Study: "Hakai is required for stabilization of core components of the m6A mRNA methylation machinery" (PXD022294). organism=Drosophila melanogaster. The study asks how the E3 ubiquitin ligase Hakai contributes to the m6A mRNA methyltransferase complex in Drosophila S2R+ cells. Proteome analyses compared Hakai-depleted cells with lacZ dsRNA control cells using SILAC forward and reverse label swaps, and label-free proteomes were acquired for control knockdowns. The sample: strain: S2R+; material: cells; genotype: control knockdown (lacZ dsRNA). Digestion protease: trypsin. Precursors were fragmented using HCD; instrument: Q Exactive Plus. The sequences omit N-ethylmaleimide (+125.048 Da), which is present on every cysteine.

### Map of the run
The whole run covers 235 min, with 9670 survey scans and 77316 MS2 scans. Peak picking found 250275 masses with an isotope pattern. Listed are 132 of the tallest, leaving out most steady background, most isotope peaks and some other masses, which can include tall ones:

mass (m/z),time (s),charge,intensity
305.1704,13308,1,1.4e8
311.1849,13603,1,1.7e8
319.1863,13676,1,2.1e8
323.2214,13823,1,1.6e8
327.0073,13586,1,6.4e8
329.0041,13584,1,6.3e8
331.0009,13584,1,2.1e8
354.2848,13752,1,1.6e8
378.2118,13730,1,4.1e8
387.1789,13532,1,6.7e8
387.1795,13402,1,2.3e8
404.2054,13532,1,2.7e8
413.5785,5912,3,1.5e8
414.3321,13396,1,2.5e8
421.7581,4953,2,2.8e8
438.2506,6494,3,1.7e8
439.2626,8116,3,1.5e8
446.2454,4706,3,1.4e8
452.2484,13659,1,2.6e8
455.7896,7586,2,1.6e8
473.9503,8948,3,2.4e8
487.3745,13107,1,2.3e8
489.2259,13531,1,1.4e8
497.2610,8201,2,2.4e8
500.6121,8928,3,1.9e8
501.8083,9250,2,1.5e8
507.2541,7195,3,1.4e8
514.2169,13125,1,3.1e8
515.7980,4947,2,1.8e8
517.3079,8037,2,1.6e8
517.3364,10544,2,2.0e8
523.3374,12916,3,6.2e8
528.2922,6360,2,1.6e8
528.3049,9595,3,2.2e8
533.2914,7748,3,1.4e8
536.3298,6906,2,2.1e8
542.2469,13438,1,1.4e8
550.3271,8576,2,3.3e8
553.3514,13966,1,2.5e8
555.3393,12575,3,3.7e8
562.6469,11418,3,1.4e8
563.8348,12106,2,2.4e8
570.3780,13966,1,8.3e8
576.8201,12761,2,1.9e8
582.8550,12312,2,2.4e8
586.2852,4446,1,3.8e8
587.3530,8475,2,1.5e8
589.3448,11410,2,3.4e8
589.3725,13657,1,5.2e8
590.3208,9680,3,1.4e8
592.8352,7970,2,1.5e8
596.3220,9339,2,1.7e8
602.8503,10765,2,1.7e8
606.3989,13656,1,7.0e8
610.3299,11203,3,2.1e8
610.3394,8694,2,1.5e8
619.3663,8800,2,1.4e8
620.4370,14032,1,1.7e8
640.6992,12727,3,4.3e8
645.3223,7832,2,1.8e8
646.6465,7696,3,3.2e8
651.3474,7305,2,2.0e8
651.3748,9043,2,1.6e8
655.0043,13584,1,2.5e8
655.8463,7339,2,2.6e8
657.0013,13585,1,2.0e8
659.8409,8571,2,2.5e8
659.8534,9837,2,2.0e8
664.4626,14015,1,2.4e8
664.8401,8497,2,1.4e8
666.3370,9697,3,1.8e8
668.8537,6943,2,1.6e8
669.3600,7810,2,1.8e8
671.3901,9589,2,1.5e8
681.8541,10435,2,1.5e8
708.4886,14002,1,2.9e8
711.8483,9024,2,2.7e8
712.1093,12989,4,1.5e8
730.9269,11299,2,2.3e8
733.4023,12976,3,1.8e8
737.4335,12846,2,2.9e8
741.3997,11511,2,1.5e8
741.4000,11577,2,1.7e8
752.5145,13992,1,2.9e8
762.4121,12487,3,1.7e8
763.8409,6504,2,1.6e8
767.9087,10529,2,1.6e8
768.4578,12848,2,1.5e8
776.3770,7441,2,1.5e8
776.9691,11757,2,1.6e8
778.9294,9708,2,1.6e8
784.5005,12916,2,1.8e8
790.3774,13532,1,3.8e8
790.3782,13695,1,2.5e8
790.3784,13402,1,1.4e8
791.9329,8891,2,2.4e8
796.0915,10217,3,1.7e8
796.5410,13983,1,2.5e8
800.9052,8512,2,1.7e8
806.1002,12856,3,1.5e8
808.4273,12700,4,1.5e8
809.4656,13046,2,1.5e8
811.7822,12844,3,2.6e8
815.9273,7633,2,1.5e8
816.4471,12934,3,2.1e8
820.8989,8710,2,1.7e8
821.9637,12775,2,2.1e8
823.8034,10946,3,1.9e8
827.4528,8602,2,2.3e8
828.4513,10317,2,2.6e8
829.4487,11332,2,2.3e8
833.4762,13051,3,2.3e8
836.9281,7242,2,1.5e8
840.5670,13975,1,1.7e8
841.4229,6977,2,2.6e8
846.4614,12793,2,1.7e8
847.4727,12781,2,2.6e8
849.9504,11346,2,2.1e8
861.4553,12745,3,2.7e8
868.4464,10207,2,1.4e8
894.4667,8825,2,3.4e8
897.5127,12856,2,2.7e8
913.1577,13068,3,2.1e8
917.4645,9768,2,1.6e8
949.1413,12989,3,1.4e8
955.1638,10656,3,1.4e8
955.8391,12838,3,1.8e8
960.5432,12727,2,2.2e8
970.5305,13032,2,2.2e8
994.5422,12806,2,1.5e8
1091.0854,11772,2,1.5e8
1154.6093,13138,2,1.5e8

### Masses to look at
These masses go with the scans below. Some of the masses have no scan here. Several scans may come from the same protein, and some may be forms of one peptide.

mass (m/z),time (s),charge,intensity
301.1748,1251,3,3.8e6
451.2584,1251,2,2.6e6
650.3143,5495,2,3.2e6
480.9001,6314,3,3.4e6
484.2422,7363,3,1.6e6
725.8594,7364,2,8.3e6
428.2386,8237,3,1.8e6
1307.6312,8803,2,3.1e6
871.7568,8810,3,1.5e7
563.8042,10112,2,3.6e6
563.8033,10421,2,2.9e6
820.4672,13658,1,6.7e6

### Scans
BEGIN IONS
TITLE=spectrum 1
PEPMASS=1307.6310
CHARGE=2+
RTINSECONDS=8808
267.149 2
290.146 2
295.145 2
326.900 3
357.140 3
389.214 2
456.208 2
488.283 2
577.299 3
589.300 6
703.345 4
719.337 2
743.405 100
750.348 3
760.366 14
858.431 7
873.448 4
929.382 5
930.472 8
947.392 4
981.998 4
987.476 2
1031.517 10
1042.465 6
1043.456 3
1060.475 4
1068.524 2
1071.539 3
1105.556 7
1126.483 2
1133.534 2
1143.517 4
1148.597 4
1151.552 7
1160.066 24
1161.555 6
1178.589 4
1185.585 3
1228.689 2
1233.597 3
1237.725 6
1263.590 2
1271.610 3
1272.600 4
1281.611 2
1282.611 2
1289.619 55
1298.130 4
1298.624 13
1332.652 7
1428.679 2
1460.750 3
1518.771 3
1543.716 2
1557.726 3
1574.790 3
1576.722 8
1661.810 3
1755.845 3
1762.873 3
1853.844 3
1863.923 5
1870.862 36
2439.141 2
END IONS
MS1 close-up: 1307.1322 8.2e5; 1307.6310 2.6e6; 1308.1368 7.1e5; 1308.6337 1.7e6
Peak labels:
* 290.146 = y(2) +DR
* 389.214 = y(3) +V
* 488.283 = y(4) +V
* 743.405 = y(7) +PGT
* 858.431 = y(8) +D
* 1071.539 = y(10) +NV
* 1185.585 = y(11) +N
* 1332.652 = y(12) +F
* 1460.750 = y(13) +K
* 1574.790 = y(14) +N
* 1661.810 = y(15) +S
* 1762.873 = y(16) +T
* 1863.923 = y(17) +T
* 981.998 = y(18)(2+) +V
* 1160.066 = y(22)(2+)
* 1233.597 = y(23)(2+) +F
* 295.145 = b(2) +FF
* 750.348 = b(7)
* 1281.611 = b(12)
* 1428.679 = b(13) +F
* 1755.845 = b(16) +NNV
* 1870.862 = b(17) +D
* 2439.141 = b(23)
* 1151.552 = y(22)-NH3(2+)
* 1263.590 = b(12)-H2O
* 1853.844 = b(17)-NH3
* 267.149 = a(2)
* 1298.130 = precursor-H2O(2+)
* 1298.624 = precursor-NH3(2+)
* 357.140 = internal-PSGD
* 456.208 = internal-PSGDV
* 1282.611 = b(12) isotope
Likeliest peptide: FFPSGDVTTSNKFNNVDPGTVVDR picked at isotope +1 (confidence 99%)
Source protein: Protein argonaute-2 (AGO2, Q9VUQ5)

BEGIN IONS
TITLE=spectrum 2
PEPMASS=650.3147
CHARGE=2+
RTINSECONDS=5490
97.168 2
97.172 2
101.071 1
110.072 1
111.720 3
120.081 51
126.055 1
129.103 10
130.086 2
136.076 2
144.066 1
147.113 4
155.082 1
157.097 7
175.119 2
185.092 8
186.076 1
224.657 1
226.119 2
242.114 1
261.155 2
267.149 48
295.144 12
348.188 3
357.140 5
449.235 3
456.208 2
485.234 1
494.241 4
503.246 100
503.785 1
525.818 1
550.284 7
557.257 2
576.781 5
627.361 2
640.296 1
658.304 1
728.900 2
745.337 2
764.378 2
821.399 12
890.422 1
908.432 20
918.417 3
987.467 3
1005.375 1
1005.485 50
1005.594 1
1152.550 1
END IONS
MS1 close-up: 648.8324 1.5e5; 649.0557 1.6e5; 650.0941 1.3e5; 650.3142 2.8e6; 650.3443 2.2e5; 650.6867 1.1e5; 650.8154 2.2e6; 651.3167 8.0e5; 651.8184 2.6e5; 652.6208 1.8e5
Peak labels:
* 147.113 = y(1) +K
* 261.155 = y(2) +N
* 348.188 = y(3) +S
* 449.235 = y(4) +T
* 550.284 = y(5) +T
* 764.378 = y(7) +DV
* 821.399 = y(8) +G
* 908.432 = y(9) +S
* 1005.485 = y(10) +P
* 503.246 = y(10)(2+)
* 1152.550 = y(11) +F
* 576.781 = y(11)(2+)
* 295.144 = b(2) +FF
* 129.103 = y(1)-H2O
* 130.086 = y(1)-NH3
* 890.422 = y(9)-H2O
* 987.467 = y(10)-H2O
* 494.241 = y(10)-H2O(2+)
* 267.149 = a(2)
* 157.097 = internal-PS-CO
* 185.092 = internal-PS
* 242.114 = internal-PSG
* 357.140 = internal-PSGD
* 456.208 = internal-PSGDV
* 557.257 = internal-PSGDVT
* 120.081 = Imm-F
Likeliest peptide: FFPSGDVTTSNK (confidence 99%)
Source protein: Protein argonaute-2 (AGO2, Q9VUQ5)

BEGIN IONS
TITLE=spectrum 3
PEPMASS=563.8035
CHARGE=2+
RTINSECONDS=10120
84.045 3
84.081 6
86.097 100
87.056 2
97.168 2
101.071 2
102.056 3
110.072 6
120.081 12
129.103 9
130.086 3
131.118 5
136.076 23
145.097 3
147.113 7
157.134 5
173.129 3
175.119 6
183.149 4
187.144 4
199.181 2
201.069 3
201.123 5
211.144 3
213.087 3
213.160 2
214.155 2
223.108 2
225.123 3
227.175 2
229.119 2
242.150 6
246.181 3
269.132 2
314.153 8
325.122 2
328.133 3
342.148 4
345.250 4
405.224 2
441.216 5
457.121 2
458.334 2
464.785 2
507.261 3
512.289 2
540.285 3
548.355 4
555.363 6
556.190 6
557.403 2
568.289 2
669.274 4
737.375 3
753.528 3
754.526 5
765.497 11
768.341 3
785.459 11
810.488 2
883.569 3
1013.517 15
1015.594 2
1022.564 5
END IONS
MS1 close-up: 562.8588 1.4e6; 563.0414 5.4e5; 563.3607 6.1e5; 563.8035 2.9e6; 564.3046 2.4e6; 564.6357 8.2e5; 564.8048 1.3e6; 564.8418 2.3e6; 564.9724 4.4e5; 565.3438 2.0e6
Peak labels:
* 147.113 = y(1) +K
* 246.181 = y(2) +V
* 345.250 = y(3) +V
* 458.334 = y(4) +I
* 557.403 = y(5) +V
* 785.459 = y(6) +C
* 1013.517 = y(7) +C
* 507.261 = y(7)(2+)
* 342.148 = b(2) +IC
* 669.274 = b(4) +CV
* 129.103 = y(1)-H2O
* 130.086 = y(1)-NH3
* 314.153 = a(2)
* 213.160 = internal-VI
* 328.133 = internal-CV
* 441.216 = internal-CVI
* 457.121 = internal-CC
* 540.285 = internal-CVIV
* 556.190 = internal-CCV
* 84.081 = Imm-K-NH3
* 86.097 = Imm-L/I
Likeliest peptide: ICCVIVVK (confidence 99%)
Source protein: Protein argonaute-2 (AGO2, Q9VUQ5)

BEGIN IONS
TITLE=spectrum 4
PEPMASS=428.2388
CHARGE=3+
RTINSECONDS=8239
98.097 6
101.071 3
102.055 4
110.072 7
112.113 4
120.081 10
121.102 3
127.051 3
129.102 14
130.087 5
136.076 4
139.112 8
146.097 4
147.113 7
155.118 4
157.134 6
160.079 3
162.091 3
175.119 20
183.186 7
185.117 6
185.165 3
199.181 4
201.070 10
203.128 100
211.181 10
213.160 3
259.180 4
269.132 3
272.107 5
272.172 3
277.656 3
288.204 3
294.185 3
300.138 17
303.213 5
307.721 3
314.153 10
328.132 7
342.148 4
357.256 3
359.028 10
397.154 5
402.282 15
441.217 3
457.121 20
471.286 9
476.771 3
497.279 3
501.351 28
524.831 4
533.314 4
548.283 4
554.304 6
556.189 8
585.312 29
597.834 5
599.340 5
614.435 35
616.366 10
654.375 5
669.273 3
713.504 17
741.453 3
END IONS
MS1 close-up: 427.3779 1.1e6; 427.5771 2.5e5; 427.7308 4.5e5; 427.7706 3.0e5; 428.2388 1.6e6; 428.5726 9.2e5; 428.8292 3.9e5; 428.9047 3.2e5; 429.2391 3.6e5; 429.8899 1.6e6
Against scan 3, this peptide measures about 156.10 Da heavier. Shared peaks include that scan's b(2) and b(4). Shifted by that mass: scan 3's y(1) to 303.213 (y(2) here), y(2) to 402.282 (y(3) here), y(3) to 501.351 (y(4) here), y(4) to 614.435 (y(5) here), y(5) to 713.504 (y(6) here).
Peak labels:
* 175.119 = y(1) +R
* 303.213 = y(2) +K
* 402.282 = y(3) +V
* 501.351 = y(4) +V
* 614.435 = y(5) +I
* 307.721 = y(5)(2+)
* 713.504 = y(6) +V
* 357.256 = y(6)(2+)
* 471.286 = y(7)(2+) +C
* 585.312 = y(8)(2+) +C
* 342.148 = b(2) +IC
* 669.273 = b(4) +CV
* 314.153 = a(2)
* 441.217 = internal-CVI
* 556.189 = internal-CCV
Likeliest peptide: ICCVIVVKR (confidence 99%)
Source protein: Protein argonaute-2 (AGO2, Q9VUQ5)

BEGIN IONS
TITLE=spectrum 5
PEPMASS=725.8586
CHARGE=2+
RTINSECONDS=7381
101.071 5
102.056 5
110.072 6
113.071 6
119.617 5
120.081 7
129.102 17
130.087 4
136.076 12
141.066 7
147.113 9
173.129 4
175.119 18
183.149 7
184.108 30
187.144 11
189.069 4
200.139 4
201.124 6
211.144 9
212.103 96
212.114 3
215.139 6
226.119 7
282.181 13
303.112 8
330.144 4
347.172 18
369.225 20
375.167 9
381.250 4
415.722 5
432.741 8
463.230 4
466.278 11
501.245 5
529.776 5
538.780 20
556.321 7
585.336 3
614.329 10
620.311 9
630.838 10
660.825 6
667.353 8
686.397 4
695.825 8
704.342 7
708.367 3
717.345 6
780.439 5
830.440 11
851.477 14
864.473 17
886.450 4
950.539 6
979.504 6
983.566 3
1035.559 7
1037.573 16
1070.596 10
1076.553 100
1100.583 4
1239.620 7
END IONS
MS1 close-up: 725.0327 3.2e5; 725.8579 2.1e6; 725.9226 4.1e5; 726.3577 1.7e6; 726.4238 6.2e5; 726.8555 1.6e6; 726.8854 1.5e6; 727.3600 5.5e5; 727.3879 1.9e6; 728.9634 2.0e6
Peak labels:
* 175.119 = y(1) +R
* 501.245 = y(3) +YY
* 614.329 = y(4) +I
* 864.473 = y(6) +HI
* 432.741 = y(6)(2+)
* 979.504 = y(7) +D
* 1076.553 = y(8) +P
* 538.780 = y(8)(2+)
* 1239.620 = y(9) +Y
* 620.311 = y(9)(2+)
* 141.066 = b(1) +[Delta:H(2)C(2)]-N
* 212.103 = b(2) +A
* 375.167 = b(3) +Y
* 529.776 = y(8)-H2O(2+)
* 113.071 = a(1)
* 184.108 = a(2)
* 347.172 = a(3)
* 717.345 = precursor-NH3(2+)
* 463.230 = internal-PDHI
* 110.072 = Imm-H
* 136.076 = Imm-Y
Likeliest peptide: [Delta:H(2)C(2)]-NAYPDHIIYYR (confidence 85%) / other (confidence 15%)
Source protein: Protein argonaute-2 (AGO2, Q9VUQ5)

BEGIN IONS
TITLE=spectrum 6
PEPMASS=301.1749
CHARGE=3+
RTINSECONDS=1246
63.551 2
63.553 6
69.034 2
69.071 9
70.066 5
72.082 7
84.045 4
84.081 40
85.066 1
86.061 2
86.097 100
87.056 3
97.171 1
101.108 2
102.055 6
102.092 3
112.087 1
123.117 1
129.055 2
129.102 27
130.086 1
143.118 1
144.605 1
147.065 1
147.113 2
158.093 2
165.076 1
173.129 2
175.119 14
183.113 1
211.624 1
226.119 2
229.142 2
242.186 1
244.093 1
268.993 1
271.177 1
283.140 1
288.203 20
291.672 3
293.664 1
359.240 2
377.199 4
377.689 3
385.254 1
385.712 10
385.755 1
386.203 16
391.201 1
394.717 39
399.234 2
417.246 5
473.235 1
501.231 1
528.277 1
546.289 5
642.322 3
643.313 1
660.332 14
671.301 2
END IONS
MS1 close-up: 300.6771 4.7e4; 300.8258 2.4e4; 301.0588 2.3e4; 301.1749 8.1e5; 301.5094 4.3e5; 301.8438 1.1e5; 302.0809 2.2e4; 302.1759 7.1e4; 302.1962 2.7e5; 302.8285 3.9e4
Peak labels:
* 175.119 = y(1) +R
* 288.203 = y(2) +L
* 144.605 = y(2)(2+)
* 417.246 = y(3) +E
* 546.289 = y(4) +E
* 660.332 = y(5) +N
* 394.717 = y(6)(2+) +K
* 242.186 = b(2) +IK
* 158.093 = y(1)-NH3
* 271.177 = y(2)-NH3
* 399.234 = y(3)-H2O
* 528.277 = y(4)-H2O
* 642.322 = y(5)-H2O
* 385.712 = y(6)-H2O(2+)
* 386.203 = y(6)-NH3(2+)
* 244.093 = internal-NE
* 501.231 = internal-KNEE
* 84.045 = Imm-E-H2O
* 84.081 = Imm-K-NH3
* 86.097 = Imm-L/I
* 87.056 = Imm-N
* 101.108 = Imm-K
* 102.055 = Imm-E
* 112.087 = Imm-R-NH3
Likeliest peptide: IKNEELR (confidence 99%)
Source protein: Protein argonaute-2 (AGO2, Q9VUQ5)

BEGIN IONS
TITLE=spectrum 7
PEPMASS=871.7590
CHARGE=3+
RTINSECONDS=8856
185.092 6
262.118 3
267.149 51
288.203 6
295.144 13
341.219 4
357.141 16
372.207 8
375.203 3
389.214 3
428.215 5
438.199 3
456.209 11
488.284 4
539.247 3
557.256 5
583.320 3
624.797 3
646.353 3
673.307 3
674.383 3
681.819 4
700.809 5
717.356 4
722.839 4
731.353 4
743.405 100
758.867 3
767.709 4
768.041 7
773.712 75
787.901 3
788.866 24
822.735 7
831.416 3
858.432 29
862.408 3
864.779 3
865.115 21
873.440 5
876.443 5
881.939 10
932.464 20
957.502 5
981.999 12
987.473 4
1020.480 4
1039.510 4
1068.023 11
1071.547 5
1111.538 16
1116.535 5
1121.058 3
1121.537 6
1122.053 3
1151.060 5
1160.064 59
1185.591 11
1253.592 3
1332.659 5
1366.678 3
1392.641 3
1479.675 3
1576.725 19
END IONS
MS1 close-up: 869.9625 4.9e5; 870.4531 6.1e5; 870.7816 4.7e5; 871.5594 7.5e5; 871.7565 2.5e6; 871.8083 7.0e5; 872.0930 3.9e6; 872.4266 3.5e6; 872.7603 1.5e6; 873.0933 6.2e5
Peak labels:
* 389.214 = y(3) +VDR
* 488.284 = y(4) +V
* 646.353 = y(6) +GT
* 743.405 = y(7) +P
* 372.207 = y(7)(2+)
* 858.432 = y(8) +D
* 957.502 = y(9) +V
* 1071.547 = y(10) +N
* 1185.591 = y(11) +N
* 1332.659 = y(12) +F
* 787.901 = y(14)(2+) +NK
* 831.416 = y(15)(2+) +S
* 881.939 = y(16)(2+) +T
* 932.464 = y(17)(2+) +T
* 981.999 = y(18)(2+) +V
* 1039.510 = y(19)(2+) +D
* 1068.023 = y(20)(2+) +G
* 1111.538 = y(21)(2+) +S
* 1160.064 = y(22)(2+) +P
* 773.712 = y(22)(3+)
* 822.735 = y(23)(3+) +F
* 295.144 = b(2) +FF
* 1151.060 = y(22)-H2O(2+)
* 267.149 = a(2)
* 185.092 = internal-PS
* 262.118 = internal-FN
* 357.141 = internal-PSGD
* 456.209 = internal-PSGDV
* 557.256 = internal-PSGDVT
Likeliest peptide: FFPSGDVTTSNKFNNVDPGTVVDR (confidence 99%)
Source protein: Protein argonaute-2 (AGO2, Q9VUQ5)

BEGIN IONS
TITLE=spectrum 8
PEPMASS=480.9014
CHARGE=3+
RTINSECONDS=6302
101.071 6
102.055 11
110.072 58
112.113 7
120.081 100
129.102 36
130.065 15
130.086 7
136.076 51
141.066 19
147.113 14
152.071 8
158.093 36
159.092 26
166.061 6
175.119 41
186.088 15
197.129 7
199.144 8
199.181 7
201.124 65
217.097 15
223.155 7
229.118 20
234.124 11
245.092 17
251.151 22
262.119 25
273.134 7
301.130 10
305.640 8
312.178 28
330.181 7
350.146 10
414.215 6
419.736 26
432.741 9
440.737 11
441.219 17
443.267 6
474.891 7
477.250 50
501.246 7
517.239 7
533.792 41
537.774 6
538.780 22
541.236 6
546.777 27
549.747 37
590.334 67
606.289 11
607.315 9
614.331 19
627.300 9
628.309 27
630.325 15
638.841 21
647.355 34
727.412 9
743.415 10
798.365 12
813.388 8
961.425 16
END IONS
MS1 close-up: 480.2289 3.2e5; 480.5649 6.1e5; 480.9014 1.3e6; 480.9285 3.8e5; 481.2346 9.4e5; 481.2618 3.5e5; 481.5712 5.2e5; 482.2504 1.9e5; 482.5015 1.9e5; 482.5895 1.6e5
Peak labels:
* 175.119 = y(1) +R
* 312.178 = y(2) +H
* 441.219 = y(3) +E
* 627.300 = y(4) +W
* 798.365 = y(6) +GN
* 961.425 = y(7) +Y
* 549.747 = y(8)(2+) +H
* 606.289 = y(9)(2+) +I
* 229.118 = b(2) +DL
* 813.388 = b(7)
* 158.093 = y(1)-NH3
* 305.640 = y(4)-NH3(2+)
* 541.236 = y(8)-NH3(2+)
* 201.124 = a(2)
* 474.891 = precursor-NH3(3+)
* 414.215 = internal-IHY
* 102.055 = Imm-E
* 110.072 = Imm-H
* 136.076 = Imm-Y
* 159.092 = Imm-W
* 628.309 = y(4) isotope
Likeliest peptide: DLIHYGNWEHR picked at isotope +1 (confidence 85%) / other (confidence 15%)
Source protein: Glucosidase II subunit alpha (GCS2alpha, Q7KMM4)

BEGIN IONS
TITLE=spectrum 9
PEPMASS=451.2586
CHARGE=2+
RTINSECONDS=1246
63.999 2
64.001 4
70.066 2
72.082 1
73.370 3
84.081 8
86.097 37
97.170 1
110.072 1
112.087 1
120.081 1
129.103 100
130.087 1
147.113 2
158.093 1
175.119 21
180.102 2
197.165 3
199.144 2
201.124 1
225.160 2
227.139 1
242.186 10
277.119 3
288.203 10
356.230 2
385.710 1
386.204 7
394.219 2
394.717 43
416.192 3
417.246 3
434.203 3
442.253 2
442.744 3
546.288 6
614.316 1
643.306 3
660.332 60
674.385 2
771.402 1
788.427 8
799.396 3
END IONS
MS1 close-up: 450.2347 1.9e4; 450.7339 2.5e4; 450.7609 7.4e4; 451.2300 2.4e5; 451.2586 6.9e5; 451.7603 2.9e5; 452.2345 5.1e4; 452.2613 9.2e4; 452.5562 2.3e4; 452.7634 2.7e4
Same neutral mass as scan 6, at another charge and at about the same time. Recurring here: that scan's b(2), y(1), y(2), y(3), y(4), y(5) and y(6)(2+).
Peak labels:
* 175.119 = y(1) +R
* 288.203 = y(2) +L
* 417.246 = y(3) +E
* 546.288 = y(4) +E
* 660.332 = y(5) +N
* 788.427 = y(6) +K
* 394.717 = y(6)(2+)
* 242.186 = b(2) +IK
* 356.230 = b(3) +N
* 614.316 = b(5) +EE
* 158.093 = y(1)-NH3
* 643.306 = y(5)-NH3
* 771.402 = y(6)-NH3
* 385.710 = y(6)-H2O(2+)
* 386.204 = y(6)-NH3(2+)
* 225.160 = b(2)-NH3
* 442.253 = precursor-H2O(2+)
* 442.744 = precursor-NH3(2+)
* 84.081 = Imm-K-NH3
* 86.097 = Imm-L/I
* 112.087 = Imm-R-NH3
Likeliest peptide: IKNEELR (confidence 99%)
Source protein: Protein argonaute-2 (AGO2, Q9VUQ5)

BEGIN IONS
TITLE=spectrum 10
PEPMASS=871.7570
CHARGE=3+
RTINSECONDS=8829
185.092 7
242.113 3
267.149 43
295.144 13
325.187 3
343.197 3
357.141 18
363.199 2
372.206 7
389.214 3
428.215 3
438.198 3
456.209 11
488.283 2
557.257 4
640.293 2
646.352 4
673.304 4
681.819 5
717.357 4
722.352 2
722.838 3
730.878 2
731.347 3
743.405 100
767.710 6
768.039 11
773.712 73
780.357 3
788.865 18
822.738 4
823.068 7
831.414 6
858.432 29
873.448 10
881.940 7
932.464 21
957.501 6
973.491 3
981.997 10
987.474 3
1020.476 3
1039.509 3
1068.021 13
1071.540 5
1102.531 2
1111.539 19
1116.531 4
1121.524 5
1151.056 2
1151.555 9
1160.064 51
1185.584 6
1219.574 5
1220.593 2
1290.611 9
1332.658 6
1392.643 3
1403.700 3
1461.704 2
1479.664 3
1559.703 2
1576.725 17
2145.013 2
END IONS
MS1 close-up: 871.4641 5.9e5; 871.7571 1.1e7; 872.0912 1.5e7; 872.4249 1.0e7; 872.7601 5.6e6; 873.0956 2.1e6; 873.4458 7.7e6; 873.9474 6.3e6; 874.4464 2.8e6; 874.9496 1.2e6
Same precursor as scan 7 and at about the same time. The peaks in common include that scan's y(17)(2+), y(18)(2+), y(19)(2+), y(20)(2+), y(21)(2+), y(22)(2+), y(22)(3+) and y(23)(3+).
Peak labels:
* 389.214 = y(3) +VDR
* 488.283 = y(4) +V
* 646.352 = y(6) +GT
* 743.405 = y(7) +P
* 372.206 = y(7)(2+)
* 858.432 = y(8) +D
* 957.501 = y(9) +V
* 1071.540 = y(10) +N
* 1185.584 = y(11) +N
* 1332.658 = y(12) +F
* 730.878 = y(13)(2+) +K
* 831.414 = y(15)(2+) +SN
* 881.940 = y(16)(2+) +T
* 932.464 = y(17)(2+) +T
* 981.997 = y(18)(2+) +V
* 1039.509 = y(19)(2+) +D
* 1068.021 = y(20)(2+) +G
* 1111.539 = y(21)(2+) +S
* 1160.064 = y(22)(2+) +P
* 773.712 = y(22)(3+)
* 822.738 = y(23)(3+) +F
* 295.144 = b(2) +FF
* 363.199 = y(7)-H2O(2+)
* 973.491 = y(18)-NH3(2+)
* 1102.531 = y(21)-H2O(2+)
* 1151.056 = y(22)-H2O(2+)
* 1151.555 = y(22)-NH3(2+)
* 267.149 = a(2)
* 185.092 = internal-PS
* 242.113 = internal-PSG
* 357.141 = internal-PSGD
* 456.209 = internal-PSGDV
* 557.257 = internal-PSGDVT
* 823.068 = y(23)(3+) isotope
Likeliest peptide: FFPSGDVTTSNKFNNVDPGTVVDR (confidence 99%)
Source protein: Protein argonaute-2 (AGO2, Q9VUQ5)

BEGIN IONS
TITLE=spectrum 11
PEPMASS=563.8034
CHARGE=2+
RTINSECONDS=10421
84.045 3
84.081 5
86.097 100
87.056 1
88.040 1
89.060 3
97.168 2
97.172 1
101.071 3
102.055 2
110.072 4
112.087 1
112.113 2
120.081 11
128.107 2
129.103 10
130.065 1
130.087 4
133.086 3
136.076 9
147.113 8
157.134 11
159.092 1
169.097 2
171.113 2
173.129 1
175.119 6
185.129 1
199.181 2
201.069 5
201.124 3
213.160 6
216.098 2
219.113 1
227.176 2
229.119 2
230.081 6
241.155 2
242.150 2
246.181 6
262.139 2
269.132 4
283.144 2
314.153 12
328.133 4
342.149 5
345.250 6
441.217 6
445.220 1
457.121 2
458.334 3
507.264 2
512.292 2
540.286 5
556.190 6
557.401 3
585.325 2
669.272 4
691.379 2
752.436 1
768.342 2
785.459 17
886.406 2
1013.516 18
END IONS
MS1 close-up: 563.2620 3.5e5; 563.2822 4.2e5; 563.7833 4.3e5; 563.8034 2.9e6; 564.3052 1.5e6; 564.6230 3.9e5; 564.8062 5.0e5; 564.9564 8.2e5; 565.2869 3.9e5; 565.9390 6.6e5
The same precursor as scan 3, but 5 min later. The peaks in common include that scan's y(1), y(2), y(3), y(4), y(5), y(6), y(7) and y(7)(2+).
Peak labels:
* 147.113 = y(1) +K
* 246.181 = y(2) +V
* 345.250 = y(3) +V
* 458.334 = y(4) +I
* 557.401 = y(5) +V
* 785.459 = y(6) +C
* 1013.516 = y(7) +C
* 507.264 = y(7)(2+)
* 342.149 = b(2) +IC
* 669.272 = b(4) +CV
* 129.103 = y(1)-H2O
* 130.087 = y(1)-NH3
* 314.153 = a(2)
* 213.160 = internal-VI
* 328.133 = internal-CV
* 441.217 = internal-CVI
* 457.121 = internal-CC
* 540.286 = internal-CVIV
* 556.190 = internal-CCV
* 84.081 = Imm-K-NH3
* 86.097 = Imm-L/I
Likeliest peptide: ICCVIVVK (confidence 99%)
Source protein: Protein argonaute-2 (AGO2, Q9VUQ5)

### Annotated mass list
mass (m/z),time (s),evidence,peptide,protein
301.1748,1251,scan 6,IKNEELR,AGO2
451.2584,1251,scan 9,IKNEELR,AGO2
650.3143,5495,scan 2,FFPSGDVTTSNK,AGO2
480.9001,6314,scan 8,DLIHYGNWEHR picked at isotope +1,GCS2alpha
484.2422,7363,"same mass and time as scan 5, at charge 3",[Delta:H(2)C(2)]-NAYPDHIIYYR,AGO2
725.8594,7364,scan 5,[Delta:H(2)C(2)]-NAYPDHIIYYR,AGO2
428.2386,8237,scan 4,ICCVIVVKR,AGO2
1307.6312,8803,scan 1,FFPSGDVTTSNKFNNVDPGTVVDR picked at isotope +1,AGO2
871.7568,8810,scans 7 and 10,FFPSGDVTTSNKFNNVDPGTVVDR,AGO2
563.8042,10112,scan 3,ICCVIVVK,AGO2
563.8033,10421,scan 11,ICCVIVVK,AGO2
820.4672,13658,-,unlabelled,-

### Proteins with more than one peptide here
- Scans 1, 2, 3, 4, 5, 6, 7, 9, 10 and 11: 6 peptides of Protein argonaute-2 (AGO2, Q9VUQ5). These scans cover residues 1026-1036, 1047-1053, 1068-1076 and 1081-1104 of its 1214 residues.